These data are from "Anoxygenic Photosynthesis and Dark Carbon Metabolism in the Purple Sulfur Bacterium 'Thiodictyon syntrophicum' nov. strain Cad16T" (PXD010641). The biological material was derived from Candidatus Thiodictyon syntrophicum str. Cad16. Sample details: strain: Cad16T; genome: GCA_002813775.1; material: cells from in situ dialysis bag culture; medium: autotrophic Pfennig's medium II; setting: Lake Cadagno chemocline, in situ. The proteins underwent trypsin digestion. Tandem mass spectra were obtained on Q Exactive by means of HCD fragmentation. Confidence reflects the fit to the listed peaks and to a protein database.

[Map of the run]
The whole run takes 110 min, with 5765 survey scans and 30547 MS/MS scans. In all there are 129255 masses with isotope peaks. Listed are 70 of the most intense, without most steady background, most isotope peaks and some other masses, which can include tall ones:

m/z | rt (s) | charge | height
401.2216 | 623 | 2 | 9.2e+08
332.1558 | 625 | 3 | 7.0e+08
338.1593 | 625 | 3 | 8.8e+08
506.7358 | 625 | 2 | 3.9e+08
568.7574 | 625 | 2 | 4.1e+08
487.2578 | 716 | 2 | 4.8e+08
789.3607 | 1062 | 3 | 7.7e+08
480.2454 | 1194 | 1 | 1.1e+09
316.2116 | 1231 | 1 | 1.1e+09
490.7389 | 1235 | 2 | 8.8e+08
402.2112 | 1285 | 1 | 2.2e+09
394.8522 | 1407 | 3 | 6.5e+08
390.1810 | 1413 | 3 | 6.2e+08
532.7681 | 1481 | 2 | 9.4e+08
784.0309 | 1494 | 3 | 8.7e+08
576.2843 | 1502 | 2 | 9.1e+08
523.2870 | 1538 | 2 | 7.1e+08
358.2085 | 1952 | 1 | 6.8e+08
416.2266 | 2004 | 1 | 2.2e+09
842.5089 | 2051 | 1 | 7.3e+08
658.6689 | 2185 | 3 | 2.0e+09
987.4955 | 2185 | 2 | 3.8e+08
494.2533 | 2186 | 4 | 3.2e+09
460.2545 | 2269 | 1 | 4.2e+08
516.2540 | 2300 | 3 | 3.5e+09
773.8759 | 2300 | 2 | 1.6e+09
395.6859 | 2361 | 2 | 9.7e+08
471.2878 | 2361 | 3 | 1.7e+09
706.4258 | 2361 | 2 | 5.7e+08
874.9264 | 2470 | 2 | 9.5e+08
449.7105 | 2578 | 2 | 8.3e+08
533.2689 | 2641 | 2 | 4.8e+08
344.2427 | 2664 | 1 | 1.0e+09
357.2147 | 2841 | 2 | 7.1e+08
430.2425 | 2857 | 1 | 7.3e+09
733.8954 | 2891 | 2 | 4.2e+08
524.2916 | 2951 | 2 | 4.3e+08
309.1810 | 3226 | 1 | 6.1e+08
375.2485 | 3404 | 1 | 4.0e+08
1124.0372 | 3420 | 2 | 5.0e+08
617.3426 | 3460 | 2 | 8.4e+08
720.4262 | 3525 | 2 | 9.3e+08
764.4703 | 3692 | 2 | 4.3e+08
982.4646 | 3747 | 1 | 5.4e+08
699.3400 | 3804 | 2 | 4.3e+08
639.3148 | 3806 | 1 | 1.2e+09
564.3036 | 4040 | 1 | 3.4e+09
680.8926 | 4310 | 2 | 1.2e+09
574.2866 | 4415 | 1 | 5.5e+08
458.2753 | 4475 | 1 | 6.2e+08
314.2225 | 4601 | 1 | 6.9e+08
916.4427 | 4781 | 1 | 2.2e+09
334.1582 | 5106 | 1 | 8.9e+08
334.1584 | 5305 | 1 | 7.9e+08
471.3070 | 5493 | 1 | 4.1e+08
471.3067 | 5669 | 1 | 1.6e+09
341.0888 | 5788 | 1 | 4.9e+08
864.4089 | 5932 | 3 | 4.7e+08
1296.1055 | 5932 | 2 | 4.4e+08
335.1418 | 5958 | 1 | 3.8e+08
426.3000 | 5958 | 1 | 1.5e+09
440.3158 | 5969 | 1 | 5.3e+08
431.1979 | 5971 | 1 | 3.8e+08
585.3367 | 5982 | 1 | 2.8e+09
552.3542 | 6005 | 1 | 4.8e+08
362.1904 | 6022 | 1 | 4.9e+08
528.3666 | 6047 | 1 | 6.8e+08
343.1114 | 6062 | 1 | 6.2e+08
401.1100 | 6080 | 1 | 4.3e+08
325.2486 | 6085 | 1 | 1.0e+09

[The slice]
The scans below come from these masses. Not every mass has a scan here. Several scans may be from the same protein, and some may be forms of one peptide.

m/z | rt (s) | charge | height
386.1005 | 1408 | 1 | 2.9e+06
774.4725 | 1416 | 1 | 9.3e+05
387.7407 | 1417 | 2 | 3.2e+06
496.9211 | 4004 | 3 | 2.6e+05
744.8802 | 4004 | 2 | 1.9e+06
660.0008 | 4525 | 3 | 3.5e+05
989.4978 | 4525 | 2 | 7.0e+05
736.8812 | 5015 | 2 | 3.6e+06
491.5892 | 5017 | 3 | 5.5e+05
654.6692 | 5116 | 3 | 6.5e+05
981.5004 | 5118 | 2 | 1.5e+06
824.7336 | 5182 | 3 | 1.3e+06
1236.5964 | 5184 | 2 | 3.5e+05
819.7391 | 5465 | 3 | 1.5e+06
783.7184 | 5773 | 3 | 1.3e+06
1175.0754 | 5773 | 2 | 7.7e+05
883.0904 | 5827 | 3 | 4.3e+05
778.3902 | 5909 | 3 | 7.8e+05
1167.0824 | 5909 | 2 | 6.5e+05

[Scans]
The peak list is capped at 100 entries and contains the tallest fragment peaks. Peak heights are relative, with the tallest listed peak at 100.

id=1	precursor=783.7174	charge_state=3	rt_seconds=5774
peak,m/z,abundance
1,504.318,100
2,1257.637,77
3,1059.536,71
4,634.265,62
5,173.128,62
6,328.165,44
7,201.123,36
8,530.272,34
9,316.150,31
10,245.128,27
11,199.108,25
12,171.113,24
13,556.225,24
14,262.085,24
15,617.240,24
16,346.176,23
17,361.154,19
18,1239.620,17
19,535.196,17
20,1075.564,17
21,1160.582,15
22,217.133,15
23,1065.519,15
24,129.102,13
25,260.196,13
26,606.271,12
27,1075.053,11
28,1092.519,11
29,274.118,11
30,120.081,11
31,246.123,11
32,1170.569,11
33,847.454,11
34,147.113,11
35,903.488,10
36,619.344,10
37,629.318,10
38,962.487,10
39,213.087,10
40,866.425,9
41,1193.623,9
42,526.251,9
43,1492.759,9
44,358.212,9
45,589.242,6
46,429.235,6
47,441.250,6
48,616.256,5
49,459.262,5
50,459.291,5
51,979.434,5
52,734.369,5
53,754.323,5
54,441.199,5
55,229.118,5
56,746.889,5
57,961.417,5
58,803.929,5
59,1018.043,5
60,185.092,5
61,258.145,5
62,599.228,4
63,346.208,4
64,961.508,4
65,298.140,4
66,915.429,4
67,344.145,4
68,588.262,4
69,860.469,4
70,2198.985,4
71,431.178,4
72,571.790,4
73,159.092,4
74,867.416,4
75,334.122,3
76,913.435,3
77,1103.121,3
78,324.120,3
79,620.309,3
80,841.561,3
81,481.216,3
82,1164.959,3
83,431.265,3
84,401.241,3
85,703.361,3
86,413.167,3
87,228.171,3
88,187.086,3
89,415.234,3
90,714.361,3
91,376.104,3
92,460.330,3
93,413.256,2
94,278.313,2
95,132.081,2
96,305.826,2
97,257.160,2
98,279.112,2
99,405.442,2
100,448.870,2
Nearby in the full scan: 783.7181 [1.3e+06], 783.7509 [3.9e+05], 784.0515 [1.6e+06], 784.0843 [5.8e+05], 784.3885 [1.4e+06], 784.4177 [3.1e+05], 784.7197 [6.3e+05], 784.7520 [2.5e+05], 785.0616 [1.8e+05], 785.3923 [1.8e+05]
Assignment: SWM[+15.9949]NVPFTLPTPDLDDPFLK (99%)
Annotation:
y1 +K	147.113
y2 +L	260.196
y4 +PF	504.318
y5 +D	619.344
y6 +D	734.369
y7 +L	847.454
y8 +D	962.487
y9 +P	1059.536
y9++	530.272
y10 +T	1160.582
y11 +P	1257.637
y11++	629.318
b2 +SW	274.118
b4 +M[+15.9949]N	535.196
b5 +V	634.265
b8 +PFT	979.434
b9 +L	1092.519
y1-H2O	129.102
y10-H2O++	571.790
y11-H2O	1239.620
b5-H2O	616.256
b5-NH3	617.240
b8-CH4SO	915.429
b8-H2O	961.417
a2	246.123
a5	606.271
PT-CO internal	171.113
PD-CO internal	185.092
PT internal	199.108
PD internal	213.087
PF-CO internal	217.133
DL internal	229.118
PF internal	245.128
M[+15.9949]N internal	262.085
PFT-H2O internal	328.165
WM[+15.9949] internal	334.122
DLD internal	344.145
PFT internal	346.176
PFL internal	358.212
M[+15.9949]NV internal	361.154
PDLD internal	441.199
PFTL internal	459.262
PDLDD internal	556.225
immonium F	120.081
immonium W	159.092
Probable second peptide in the scan: SLDLDSIIAEVKAQYEDIAQK/3 at m/z 783.75, with b2 201.123, b3 316.150, y3 346.208, b4 429.235, y4 459.291, y6 703.361, y7 866.425, y9 1065.519, y10 1193.623, y13 1492.759

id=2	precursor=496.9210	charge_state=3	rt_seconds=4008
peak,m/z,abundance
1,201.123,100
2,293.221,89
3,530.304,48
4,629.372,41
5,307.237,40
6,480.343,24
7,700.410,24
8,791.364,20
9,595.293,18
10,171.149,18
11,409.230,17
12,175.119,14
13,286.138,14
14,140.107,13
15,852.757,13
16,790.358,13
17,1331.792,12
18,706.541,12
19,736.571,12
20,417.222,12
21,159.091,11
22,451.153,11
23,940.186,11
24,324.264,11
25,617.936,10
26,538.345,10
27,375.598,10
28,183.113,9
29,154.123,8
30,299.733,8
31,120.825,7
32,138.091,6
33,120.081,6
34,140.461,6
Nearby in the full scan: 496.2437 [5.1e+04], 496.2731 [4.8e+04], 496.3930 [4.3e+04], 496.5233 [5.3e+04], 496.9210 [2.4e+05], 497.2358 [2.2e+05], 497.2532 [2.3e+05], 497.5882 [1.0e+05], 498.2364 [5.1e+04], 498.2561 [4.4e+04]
Assignment: DLGGLDAM[+15.9949]AVINQR (90%)
Annotation:
y1 +R	175.119
y3 +NQ	417.222
y4 +I	530.304
y5 +V	629.372
y6 +A	700.410
b3 +DLG	286.138
a2	201.123

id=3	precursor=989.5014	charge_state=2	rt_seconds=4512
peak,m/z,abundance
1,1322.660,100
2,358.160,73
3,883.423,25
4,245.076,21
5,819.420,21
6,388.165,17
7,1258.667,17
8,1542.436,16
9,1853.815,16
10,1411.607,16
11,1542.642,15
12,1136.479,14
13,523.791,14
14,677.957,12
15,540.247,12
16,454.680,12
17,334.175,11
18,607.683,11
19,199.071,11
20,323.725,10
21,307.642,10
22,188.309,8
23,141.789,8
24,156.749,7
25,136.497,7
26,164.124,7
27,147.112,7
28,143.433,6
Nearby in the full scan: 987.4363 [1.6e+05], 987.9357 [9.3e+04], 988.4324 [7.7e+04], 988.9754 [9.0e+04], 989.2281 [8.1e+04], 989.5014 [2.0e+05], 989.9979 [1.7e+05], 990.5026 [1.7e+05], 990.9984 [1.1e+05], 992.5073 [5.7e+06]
Assignment: EDLIGQPLAGTPTM[+15.9949]LDYK (90%)
Annotation:
y1 +K	147.112
y7	883.423
y12	1322.660
b2 +ED	245.076
b3 +L	358.160
y7-CH4SO	819.420
y12-CH4SO	1258.667

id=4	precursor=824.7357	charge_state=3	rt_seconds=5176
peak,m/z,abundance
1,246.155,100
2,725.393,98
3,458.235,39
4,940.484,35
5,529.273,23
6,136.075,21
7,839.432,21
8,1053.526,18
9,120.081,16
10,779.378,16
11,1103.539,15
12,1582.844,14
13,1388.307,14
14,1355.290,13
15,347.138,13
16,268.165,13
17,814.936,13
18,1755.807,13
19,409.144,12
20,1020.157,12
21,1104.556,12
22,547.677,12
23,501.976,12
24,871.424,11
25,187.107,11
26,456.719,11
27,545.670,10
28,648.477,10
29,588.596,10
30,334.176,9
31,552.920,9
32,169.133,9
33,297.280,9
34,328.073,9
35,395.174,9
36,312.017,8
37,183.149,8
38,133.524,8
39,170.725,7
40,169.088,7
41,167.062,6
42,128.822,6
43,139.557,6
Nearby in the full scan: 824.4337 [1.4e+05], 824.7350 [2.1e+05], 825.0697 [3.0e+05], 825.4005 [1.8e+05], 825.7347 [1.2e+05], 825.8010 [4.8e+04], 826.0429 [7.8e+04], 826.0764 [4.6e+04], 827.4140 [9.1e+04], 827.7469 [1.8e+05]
Assignment: AQM[+15.9949]LYGVIDASGFYTNPVAPDAR (90%)
Annotation:
y2 +AR	246.155
y4 +PD	458.235
y5 +A	529.273
y7 +PV	725.393
y8 +N	839.432
y9 +T	940.484
y10 +Y	1103.539
b3 +AQM[+15.9949]	347.138
b7	779.378
PVA internal	268.165
LYG internal	334.176
immonium F	120.081
immonium Y	136.075

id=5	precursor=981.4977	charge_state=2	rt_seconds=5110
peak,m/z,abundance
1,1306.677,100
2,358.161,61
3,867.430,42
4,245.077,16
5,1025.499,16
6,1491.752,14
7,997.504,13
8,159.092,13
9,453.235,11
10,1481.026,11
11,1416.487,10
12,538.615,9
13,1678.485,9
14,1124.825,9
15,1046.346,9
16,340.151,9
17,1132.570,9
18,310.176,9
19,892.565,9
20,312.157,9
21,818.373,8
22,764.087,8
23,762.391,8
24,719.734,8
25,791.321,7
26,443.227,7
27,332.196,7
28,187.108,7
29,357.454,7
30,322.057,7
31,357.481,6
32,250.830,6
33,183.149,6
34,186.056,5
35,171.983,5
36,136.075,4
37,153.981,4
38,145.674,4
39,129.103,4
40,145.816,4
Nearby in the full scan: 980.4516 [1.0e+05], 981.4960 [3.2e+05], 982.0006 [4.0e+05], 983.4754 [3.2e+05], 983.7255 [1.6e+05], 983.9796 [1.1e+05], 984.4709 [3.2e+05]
Relative to scan 3, the neutral mass is about 16.01 Da lighter. The peaks in common include that scan's b2 and b3. Shifted by that mass: scan 3's y7 to 867.430, y12 to 1306.677.
Assignment: EDLIGQPLAGTPTMLDYK (90%)
Annotation:
y2 +YK	310.176
y7	867.430
y9 +GT	1025.499
y12 +PLA	1306.677
y14 +GQ	1491.752
b2 +ED	245.077
b3 +L	358.161
y1-H2O	129.103
b3-H2O	340.151
b4-H2O	453.235
immonium Y	136.075

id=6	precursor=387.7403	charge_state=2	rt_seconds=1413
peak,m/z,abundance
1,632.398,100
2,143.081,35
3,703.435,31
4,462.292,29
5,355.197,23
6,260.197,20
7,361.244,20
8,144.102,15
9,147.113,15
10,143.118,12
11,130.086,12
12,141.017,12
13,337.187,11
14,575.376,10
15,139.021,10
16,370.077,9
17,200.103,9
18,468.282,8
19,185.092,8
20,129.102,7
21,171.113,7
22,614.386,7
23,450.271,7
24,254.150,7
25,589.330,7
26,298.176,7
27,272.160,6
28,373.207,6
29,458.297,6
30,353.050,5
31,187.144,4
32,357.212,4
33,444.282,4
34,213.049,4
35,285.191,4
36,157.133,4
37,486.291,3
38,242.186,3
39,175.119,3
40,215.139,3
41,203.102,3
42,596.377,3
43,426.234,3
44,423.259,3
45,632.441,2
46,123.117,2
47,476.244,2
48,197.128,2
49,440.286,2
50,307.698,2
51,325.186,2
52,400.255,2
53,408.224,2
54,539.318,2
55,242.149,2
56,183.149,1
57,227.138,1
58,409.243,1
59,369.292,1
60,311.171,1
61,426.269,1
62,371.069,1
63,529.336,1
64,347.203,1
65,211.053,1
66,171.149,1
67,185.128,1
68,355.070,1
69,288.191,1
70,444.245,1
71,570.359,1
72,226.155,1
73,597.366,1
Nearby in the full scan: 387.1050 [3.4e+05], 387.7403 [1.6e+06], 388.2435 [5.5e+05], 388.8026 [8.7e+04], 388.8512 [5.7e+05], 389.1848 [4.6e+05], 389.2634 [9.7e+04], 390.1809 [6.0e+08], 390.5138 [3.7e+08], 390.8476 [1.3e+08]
Assignment: AAGLTTLK (99%)
Annotation:
y1 +K	147.113
y2 +L	260.197
y3 +T	361.244
y4 +T	462.292
y5 +L	575.376
y5++	288.191
y6 +G	632.398
y7 +A	703.435
b2 +AA	143.081
b3 +G	200.103
y1-H2O	129.102
y1-NH3	130.086
y2-H2O	242.186
y4-H2O	444.282
y6-H2O	614.386
y6-H2O++	307.698
GL-CO internal	143.118
GL internal	171.113
TT-H2O internal	185.092
LT-CO internal	187.144
LT-H2O internal	197.128
TT internal	203.102
LT internal	215.139
AGL internal	242.149
GLT-H2O internal	254.150
GLT internal	272.160
GLTT internal	373.207

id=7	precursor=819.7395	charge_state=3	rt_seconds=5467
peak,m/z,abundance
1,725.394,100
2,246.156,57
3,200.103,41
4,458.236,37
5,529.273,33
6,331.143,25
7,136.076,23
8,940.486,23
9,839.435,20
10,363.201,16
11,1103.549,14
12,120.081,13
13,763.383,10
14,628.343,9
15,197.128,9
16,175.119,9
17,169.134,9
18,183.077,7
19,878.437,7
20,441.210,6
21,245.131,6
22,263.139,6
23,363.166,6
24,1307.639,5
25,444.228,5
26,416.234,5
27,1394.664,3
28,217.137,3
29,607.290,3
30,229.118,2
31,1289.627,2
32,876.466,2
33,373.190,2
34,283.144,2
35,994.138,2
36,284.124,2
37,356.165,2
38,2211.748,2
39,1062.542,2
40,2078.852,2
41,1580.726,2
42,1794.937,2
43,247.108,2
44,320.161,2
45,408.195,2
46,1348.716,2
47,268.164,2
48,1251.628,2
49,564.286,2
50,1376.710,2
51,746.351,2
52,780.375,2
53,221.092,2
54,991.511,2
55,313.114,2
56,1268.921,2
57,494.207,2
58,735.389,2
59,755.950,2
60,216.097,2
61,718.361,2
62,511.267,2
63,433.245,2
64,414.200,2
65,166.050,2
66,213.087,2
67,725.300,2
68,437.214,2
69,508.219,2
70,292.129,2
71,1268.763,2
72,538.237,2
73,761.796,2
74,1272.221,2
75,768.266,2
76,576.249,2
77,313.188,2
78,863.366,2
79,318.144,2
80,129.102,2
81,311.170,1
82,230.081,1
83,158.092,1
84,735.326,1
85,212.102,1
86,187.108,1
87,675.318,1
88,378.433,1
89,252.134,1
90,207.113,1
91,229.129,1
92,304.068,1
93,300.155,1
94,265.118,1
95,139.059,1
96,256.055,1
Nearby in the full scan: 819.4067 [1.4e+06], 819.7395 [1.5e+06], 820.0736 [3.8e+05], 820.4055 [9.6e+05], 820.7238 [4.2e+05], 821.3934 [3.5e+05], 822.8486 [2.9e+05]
Assignment: AQMLYGVIDASGFYTNPVAPDAR selected as M+1 (99%)
Annotation:
y1 +R	175.119
y2 +A	246.156
y4 +PD	458.236
y5 +A	529.273
y6 +V	628.343
y7 +P	725.394
y7++	363.201
y8 +N	839.435
y9 +T	940.486
y10 +Y	1103.549
y12 +GF	1307.639
y13 +S	1394.664
y15 +DA	1580.726
b2 +AQ	200.103
b3 +M	331.143
b4 +L	444.228
b5 +Y	607.290
b7 +GV	763.383
b8 +I	876.466
y1-NH3	158.092
y2-NH3	229.129
y4-NH3	441.210
y5-H2O	511.267
y12-H2O	1289.627
b2-NH3	183.077
b7-NH3	746.351
a4	416.234
a7	735.389
PV-CO internal	169.134
PV internal	197.128
NP internal	212.102
PD internal	213.087
TN internal	216.097
ML-CO internal	217.137
YG internal	221.092
ID internal	229.118
ML internal	245.131
YT-H2O internal	247.108
YT internal	265.118
PVA internal	268.164
APD internal	284.124
SGF internal	292.129
IDA internal	300.155
NPV internal	311.170
YGV internal	320.161
ASGF internal	363.166
QML internal	373.190
MLY internal	408.195
LYGV internal	433.245
immonium F	120.081
immonium Y	136.076

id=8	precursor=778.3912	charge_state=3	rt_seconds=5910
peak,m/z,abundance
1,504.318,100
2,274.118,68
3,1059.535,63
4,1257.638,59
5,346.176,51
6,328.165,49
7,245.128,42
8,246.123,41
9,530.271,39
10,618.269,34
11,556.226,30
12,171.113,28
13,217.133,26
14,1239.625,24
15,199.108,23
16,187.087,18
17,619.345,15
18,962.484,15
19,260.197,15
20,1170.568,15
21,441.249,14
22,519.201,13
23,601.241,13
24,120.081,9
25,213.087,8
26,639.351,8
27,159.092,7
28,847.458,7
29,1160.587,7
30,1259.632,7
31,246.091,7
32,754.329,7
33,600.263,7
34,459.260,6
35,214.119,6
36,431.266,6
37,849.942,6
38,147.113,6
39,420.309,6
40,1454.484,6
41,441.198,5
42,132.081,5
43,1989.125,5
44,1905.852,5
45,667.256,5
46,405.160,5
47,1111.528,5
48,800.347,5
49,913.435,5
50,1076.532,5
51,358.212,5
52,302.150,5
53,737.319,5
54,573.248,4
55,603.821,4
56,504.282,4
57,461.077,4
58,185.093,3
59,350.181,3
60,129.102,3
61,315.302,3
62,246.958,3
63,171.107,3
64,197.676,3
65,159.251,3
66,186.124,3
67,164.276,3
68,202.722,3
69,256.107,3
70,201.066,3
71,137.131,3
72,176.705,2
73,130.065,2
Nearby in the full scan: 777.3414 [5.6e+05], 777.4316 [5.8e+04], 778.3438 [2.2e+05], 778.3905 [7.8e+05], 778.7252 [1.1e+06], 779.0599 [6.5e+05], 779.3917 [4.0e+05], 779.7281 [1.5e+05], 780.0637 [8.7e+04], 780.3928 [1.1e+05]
Against scan 1, the neutral mass is about 15.98 Da lighter. Shared peaks include that scan's y4, y5, y7, y8, y9, y9++, y10 and y11. Shifted by that mass: scan 1's b9 to 1076.532.
Assignment: SWMNVPFTLPTPDLDDPFLK (99%)
Annotation:
y1 +K	147.113
y2 +L	260.197
y4 +PF	504.318
y5 +D	619.345
y7 +LD	847.458
y8 +D	962.484
y9 +P	1059.535
y9++	530.271
y10 +T	1160.587
y11 +P	1257.638
b2 +SW	274.118
b3 +M	405.160
b4 +N	519.201
b5 +V	618.269
b9	1076.532
y1-H2O	129.102
y11-H2O	1239.625
y15-NH3++	849.942
b2-H2O	256.107
b5-H2O	600.263
b5-NH3	601.241
a2	246.123
PT-CO internal	171.113
PD-CO internal	185.093
NV-CO internal	186.124
PT internal	199.108
PD internal	213.087
NV internal	214.119
PF-CO internal	217.133
PF internal	245.128
MN internal	246.091
PFT-H2O internal	328.165
PFT internal	346.176
PFL internal	358.212
PDLD internal	441.198
PFTL internal	459.260
PDLDD internal	556.226
immonium F	120.081
immonium W	159.092

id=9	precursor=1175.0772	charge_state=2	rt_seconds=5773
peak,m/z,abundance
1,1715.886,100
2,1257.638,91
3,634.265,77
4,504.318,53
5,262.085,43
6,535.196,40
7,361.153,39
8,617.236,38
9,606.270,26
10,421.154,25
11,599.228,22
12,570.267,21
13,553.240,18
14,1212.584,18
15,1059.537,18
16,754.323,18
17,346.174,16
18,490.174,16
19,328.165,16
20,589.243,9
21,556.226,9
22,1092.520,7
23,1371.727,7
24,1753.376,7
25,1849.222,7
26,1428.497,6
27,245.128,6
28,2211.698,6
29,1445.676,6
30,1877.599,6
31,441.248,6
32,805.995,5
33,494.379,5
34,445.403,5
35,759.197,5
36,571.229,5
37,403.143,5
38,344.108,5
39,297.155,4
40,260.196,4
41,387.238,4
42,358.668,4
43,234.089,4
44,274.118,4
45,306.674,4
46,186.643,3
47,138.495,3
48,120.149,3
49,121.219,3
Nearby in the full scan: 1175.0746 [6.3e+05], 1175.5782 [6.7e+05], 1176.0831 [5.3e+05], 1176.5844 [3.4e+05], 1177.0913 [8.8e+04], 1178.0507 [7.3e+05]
Same neutral mass as scan 1, at another charge and at about the same time. Shared peaks include that scan's b2, b4, b5, b9, y2, y4, y9 and y11.
Assignment: SWM[+15.9949]NVPFTLPTPDLDDPFLK (90%)
Annotation:
y2 +LK	260.196
y4 +PF	504.318
y9	1059.537
y11 +PT	1257.638
y15	1715.886
b2 +SW	274.118
b3 +M[+15.9949]	421.154
b4 +N	535.196
b5 +V	634.265
b9	1092.520
b3-H2O	403.143
b5-CH4SO	570.267
b5-NH3	617.236
a5	606.270
M[+15.9949]N-CO internal	234.089
PF internal	245.128
M[+15.9949]N internal	262.085
PFT-H2O internal	328.165
PFT internal	346.174
M[+15.9949]NV internal	361.153
PDLDD internal	556.226

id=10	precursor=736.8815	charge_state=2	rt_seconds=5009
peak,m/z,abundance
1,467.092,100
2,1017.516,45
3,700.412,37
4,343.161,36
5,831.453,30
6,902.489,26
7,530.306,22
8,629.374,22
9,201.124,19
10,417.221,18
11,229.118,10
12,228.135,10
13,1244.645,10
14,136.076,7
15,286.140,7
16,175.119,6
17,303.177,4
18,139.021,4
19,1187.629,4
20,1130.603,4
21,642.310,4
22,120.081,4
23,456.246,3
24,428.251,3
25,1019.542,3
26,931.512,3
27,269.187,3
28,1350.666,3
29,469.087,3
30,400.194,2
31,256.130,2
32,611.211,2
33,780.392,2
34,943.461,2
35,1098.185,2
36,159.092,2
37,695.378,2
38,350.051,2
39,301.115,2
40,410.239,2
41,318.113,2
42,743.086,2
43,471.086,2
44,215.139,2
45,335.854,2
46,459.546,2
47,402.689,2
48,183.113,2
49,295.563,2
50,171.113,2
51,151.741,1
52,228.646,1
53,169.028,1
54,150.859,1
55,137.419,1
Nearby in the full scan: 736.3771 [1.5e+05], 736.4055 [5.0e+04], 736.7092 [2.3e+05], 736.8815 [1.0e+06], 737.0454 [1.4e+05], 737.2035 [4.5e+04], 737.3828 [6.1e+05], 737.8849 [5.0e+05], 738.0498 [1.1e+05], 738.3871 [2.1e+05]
Relative to scan 2, the neutral mass is about 15.99 Da lighter. The peaks in common include that scan's b3, y1, y3, y4, y5 and y6.
Assignment: DLGGLDAMAVINQR (99%)
Annotation:
y1 +R	175.119
y2 +Q	303.177
y3 +N	417.221
y4 +I	530.306
y5 +V	629.374
y6 +A	700.412
y7 +M	831.453
y8 +A	902.489
y9 +D	1017.516
y10 +L	1130.603
y11 +G	1187.629
y12 +G	1244.645
b2 +DL	229.118
b3 +G	286.140
b4 +G	343.161
b5 +L	456.246
b7 +DA	642.310
b10 +MAV	943.461
y3-NH3	400.194
a2	201.124
a5	428.251
LG internal	171.113
IN internal	228.135
DAM internal	318.113

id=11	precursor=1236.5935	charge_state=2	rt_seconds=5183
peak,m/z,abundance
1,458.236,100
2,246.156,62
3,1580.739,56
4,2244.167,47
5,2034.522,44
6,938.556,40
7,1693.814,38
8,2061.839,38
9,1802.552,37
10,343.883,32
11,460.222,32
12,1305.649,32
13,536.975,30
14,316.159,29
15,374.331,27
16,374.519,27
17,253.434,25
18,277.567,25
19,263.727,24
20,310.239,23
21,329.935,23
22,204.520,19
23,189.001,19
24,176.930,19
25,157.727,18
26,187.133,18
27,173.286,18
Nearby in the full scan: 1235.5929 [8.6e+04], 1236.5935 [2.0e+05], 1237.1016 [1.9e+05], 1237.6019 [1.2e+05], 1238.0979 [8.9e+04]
Assignment: AQM[+15.9949]LYGVIDASGFYTNPVAPDAR (60%)
Annotation:
y2 +AR	246.156
y4 +PD	458.236
y15	1580.739
y16 +I	1693.814
b4	460.222
b13-CH4SO	1305.649

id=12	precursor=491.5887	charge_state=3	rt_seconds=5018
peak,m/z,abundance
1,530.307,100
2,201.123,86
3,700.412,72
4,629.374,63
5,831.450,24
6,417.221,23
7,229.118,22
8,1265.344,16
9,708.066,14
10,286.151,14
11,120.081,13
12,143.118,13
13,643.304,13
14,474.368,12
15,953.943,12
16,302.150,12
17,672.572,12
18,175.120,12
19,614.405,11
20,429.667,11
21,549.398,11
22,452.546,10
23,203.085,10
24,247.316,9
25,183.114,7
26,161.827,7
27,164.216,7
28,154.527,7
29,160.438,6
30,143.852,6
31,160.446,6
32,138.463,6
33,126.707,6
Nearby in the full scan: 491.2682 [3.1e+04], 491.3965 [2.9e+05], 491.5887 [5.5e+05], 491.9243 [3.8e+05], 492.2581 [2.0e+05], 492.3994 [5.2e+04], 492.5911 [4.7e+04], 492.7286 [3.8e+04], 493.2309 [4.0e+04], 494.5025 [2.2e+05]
Same neutral mass as scan 10, at another charge and at about the same time. Shared peaks include that scan's b2, y1, y3, y4, y5, y6 and y7.
Assignment: DLGGLDAMAVINQR (99%)
Annotation:
y1 +R	175.120
y3 +NQ	417.221
y4 +I	530.307
y5 +V	629.374
y6 +A	700.412
y7 +M	831.450
b2 +DL	229.118
y2-NH3	286.151
a2	201.123
AM internal	203.085

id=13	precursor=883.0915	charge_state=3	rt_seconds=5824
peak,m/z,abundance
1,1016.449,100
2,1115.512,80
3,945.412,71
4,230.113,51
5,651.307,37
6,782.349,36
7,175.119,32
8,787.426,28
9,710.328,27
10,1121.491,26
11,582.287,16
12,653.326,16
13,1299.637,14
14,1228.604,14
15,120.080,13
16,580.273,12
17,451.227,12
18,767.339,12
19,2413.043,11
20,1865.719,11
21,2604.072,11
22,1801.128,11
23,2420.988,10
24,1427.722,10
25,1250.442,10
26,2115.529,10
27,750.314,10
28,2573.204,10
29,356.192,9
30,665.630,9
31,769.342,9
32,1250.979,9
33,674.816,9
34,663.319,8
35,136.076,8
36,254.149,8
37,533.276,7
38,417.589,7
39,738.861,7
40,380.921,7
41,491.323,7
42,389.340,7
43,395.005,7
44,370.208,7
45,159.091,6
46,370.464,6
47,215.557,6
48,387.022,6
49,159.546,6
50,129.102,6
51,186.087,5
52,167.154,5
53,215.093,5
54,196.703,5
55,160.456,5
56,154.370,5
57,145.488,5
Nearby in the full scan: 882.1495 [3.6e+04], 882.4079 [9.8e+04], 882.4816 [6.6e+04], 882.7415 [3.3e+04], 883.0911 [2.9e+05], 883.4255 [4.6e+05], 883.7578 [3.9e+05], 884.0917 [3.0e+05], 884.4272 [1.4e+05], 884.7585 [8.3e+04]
Assignment: ASIYNAM[+15.9949]PEAGVQALVAYMAEFER (99%)
Annotation:
y1 +R	175.119
y3 +FE	451.227
y4 +E	580.273
y5 +A	651.307
y6 +M	782.349
y7 +Y	945.412
y8 +A	1016.449
y9 +V	1115.512
y10 +L	1228.604
y11 +A	1299.637
b7	767.339
b11	1121.491
b3-H2O	254.149
b7-NH3	750.314
NA internal	186.087
AGVQ internal	356.192
PEAGVQ internal	582.287
immonium F	120.080
immonium Y	136.076

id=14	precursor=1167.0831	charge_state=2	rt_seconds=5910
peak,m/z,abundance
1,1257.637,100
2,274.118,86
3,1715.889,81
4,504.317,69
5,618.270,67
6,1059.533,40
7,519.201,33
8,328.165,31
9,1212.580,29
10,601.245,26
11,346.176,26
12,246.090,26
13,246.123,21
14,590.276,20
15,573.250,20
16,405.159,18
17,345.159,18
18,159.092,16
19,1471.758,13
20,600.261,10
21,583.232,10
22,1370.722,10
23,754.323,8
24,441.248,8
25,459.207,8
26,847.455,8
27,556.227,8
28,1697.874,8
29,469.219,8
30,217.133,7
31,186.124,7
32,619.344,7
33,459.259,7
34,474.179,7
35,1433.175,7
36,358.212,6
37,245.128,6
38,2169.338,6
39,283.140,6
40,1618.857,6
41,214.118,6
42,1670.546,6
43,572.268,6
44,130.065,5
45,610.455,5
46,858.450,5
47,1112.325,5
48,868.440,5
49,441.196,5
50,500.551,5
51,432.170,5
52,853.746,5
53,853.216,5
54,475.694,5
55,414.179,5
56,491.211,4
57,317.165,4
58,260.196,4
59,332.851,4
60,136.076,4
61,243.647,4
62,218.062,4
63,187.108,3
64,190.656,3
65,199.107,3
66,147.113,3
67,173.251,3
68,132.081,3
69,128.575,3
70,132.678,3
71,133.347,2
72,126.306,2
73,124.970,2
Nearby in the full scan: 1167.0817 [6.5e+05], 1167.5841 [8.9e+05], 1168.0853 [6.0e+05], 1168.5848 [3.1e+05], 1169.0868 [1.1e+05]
The same neutral mass as scan 8, at another charge and at about the same time. Shared peaks include that scan's b5, y1, y2, y4, y5, y7, y9 and y11.
Assignment: SWMNVPFTLPTPDLDDPFLK (99%)
Annotation:
y1 +K	147.113
y2 +L	260.196
y4 +PF	504.317
y5 +D	619.344
y7 +LD	847.455
y9 +PD	1059.533
y11 +PT	1257.637
y12 +L	1370.722
y13 +T	1471.758
y15 +PF	1715.889
y15++	858.450
b2 +SW	274.118
b3 +M	405.159
b4 +N	519.201
b5 +V	618.270
y15-H2O	1697.874
b5-H2O	600.261
b5-NH3	601.245
a2	246.123
a5	590.276
NV-CO internal	186.124
PT internal	199.107
NV internal	214.118
PF-CO internal	217.133
PF internal	245.128
MN internal	246.090
PFT-H2O internal	328.165
MNV internal	345.159
PFT internal	346.176
PFL internal	358.212
WMN internal	432.170
PDLD internal	441.196
PFTL internal	459.259
PDLDD internal	556.227
immonium W	159.092

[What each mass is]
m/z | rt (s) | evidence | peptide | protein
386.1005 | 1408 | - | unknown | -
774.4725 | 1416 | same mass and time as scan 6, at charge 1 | AAGLTTLK | serC
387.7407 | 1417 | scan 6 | AAGLTTLK | serC
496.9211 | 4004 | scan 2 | DLGGLDAM[+15.9949]AVINQR | serC
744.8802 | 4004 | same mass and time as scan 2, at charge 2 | DLGGLDAM[+15.9949]AVINQR | serC
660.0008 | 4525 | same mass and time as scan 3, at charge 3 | EDLIGQPLAGTPTM[+15.9949]LDYK | serC
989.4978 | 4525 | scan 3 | EDLIGQPLAGTPTM[+15.9949]LDYK | serC
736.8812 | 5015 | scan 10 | DLGGLDAMAVINQR | serC
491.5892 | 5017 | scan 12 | DLGGLDAMAVINQR | serC
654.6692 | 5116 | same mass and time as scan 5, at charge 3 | EDLIGQPLAGTPTMLDYK | serC
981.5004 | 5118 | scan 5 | EDLIGQPLAGTPTMLDYK | serC
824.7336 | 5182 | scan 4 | AQM[+15.9949]LYGVIDASGFYTNPVAPDAR | serC
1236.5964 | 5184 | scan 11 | AQM[+15.9949]LYGVIDASGFYTNPVAPDAR (uncertain) | serC, if the peptide is right
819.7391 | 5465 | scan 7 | AQMLYGVIDASGFYTNPVAPDAR selected as M+1 | serC
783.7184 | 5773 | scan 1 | SWM[+15.9949]NVPFTLPTPDLDDPFLK | serC
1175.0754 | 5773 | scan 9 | SWM[+15.9949]NVPFTLPTPDLDDPFLK | serC
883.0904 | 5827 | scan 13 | ASIYNAM[+15.9949]PEAGVQALVAYMAEFER | serC
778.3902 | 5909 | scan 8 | SWMNVPFTLPTPDLDDPFLK | serC
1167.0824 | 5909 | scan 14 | SWMNVPFTLPTPDLDDPFLK | serC

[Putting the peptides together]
- Scans 1, 2, 3, 4, 5, 6, 7, 8, 9, 10, 12, 13 and 14: 6 peptides of Phosphoserine aminotransferase (serC, A0A2K8UC07, Candidatus Thiodictyon). These scans cover residues 210-227, 256-269, 271-313, 317-324 and 334-357 of its 360 residues. Scan 11 may belong here too.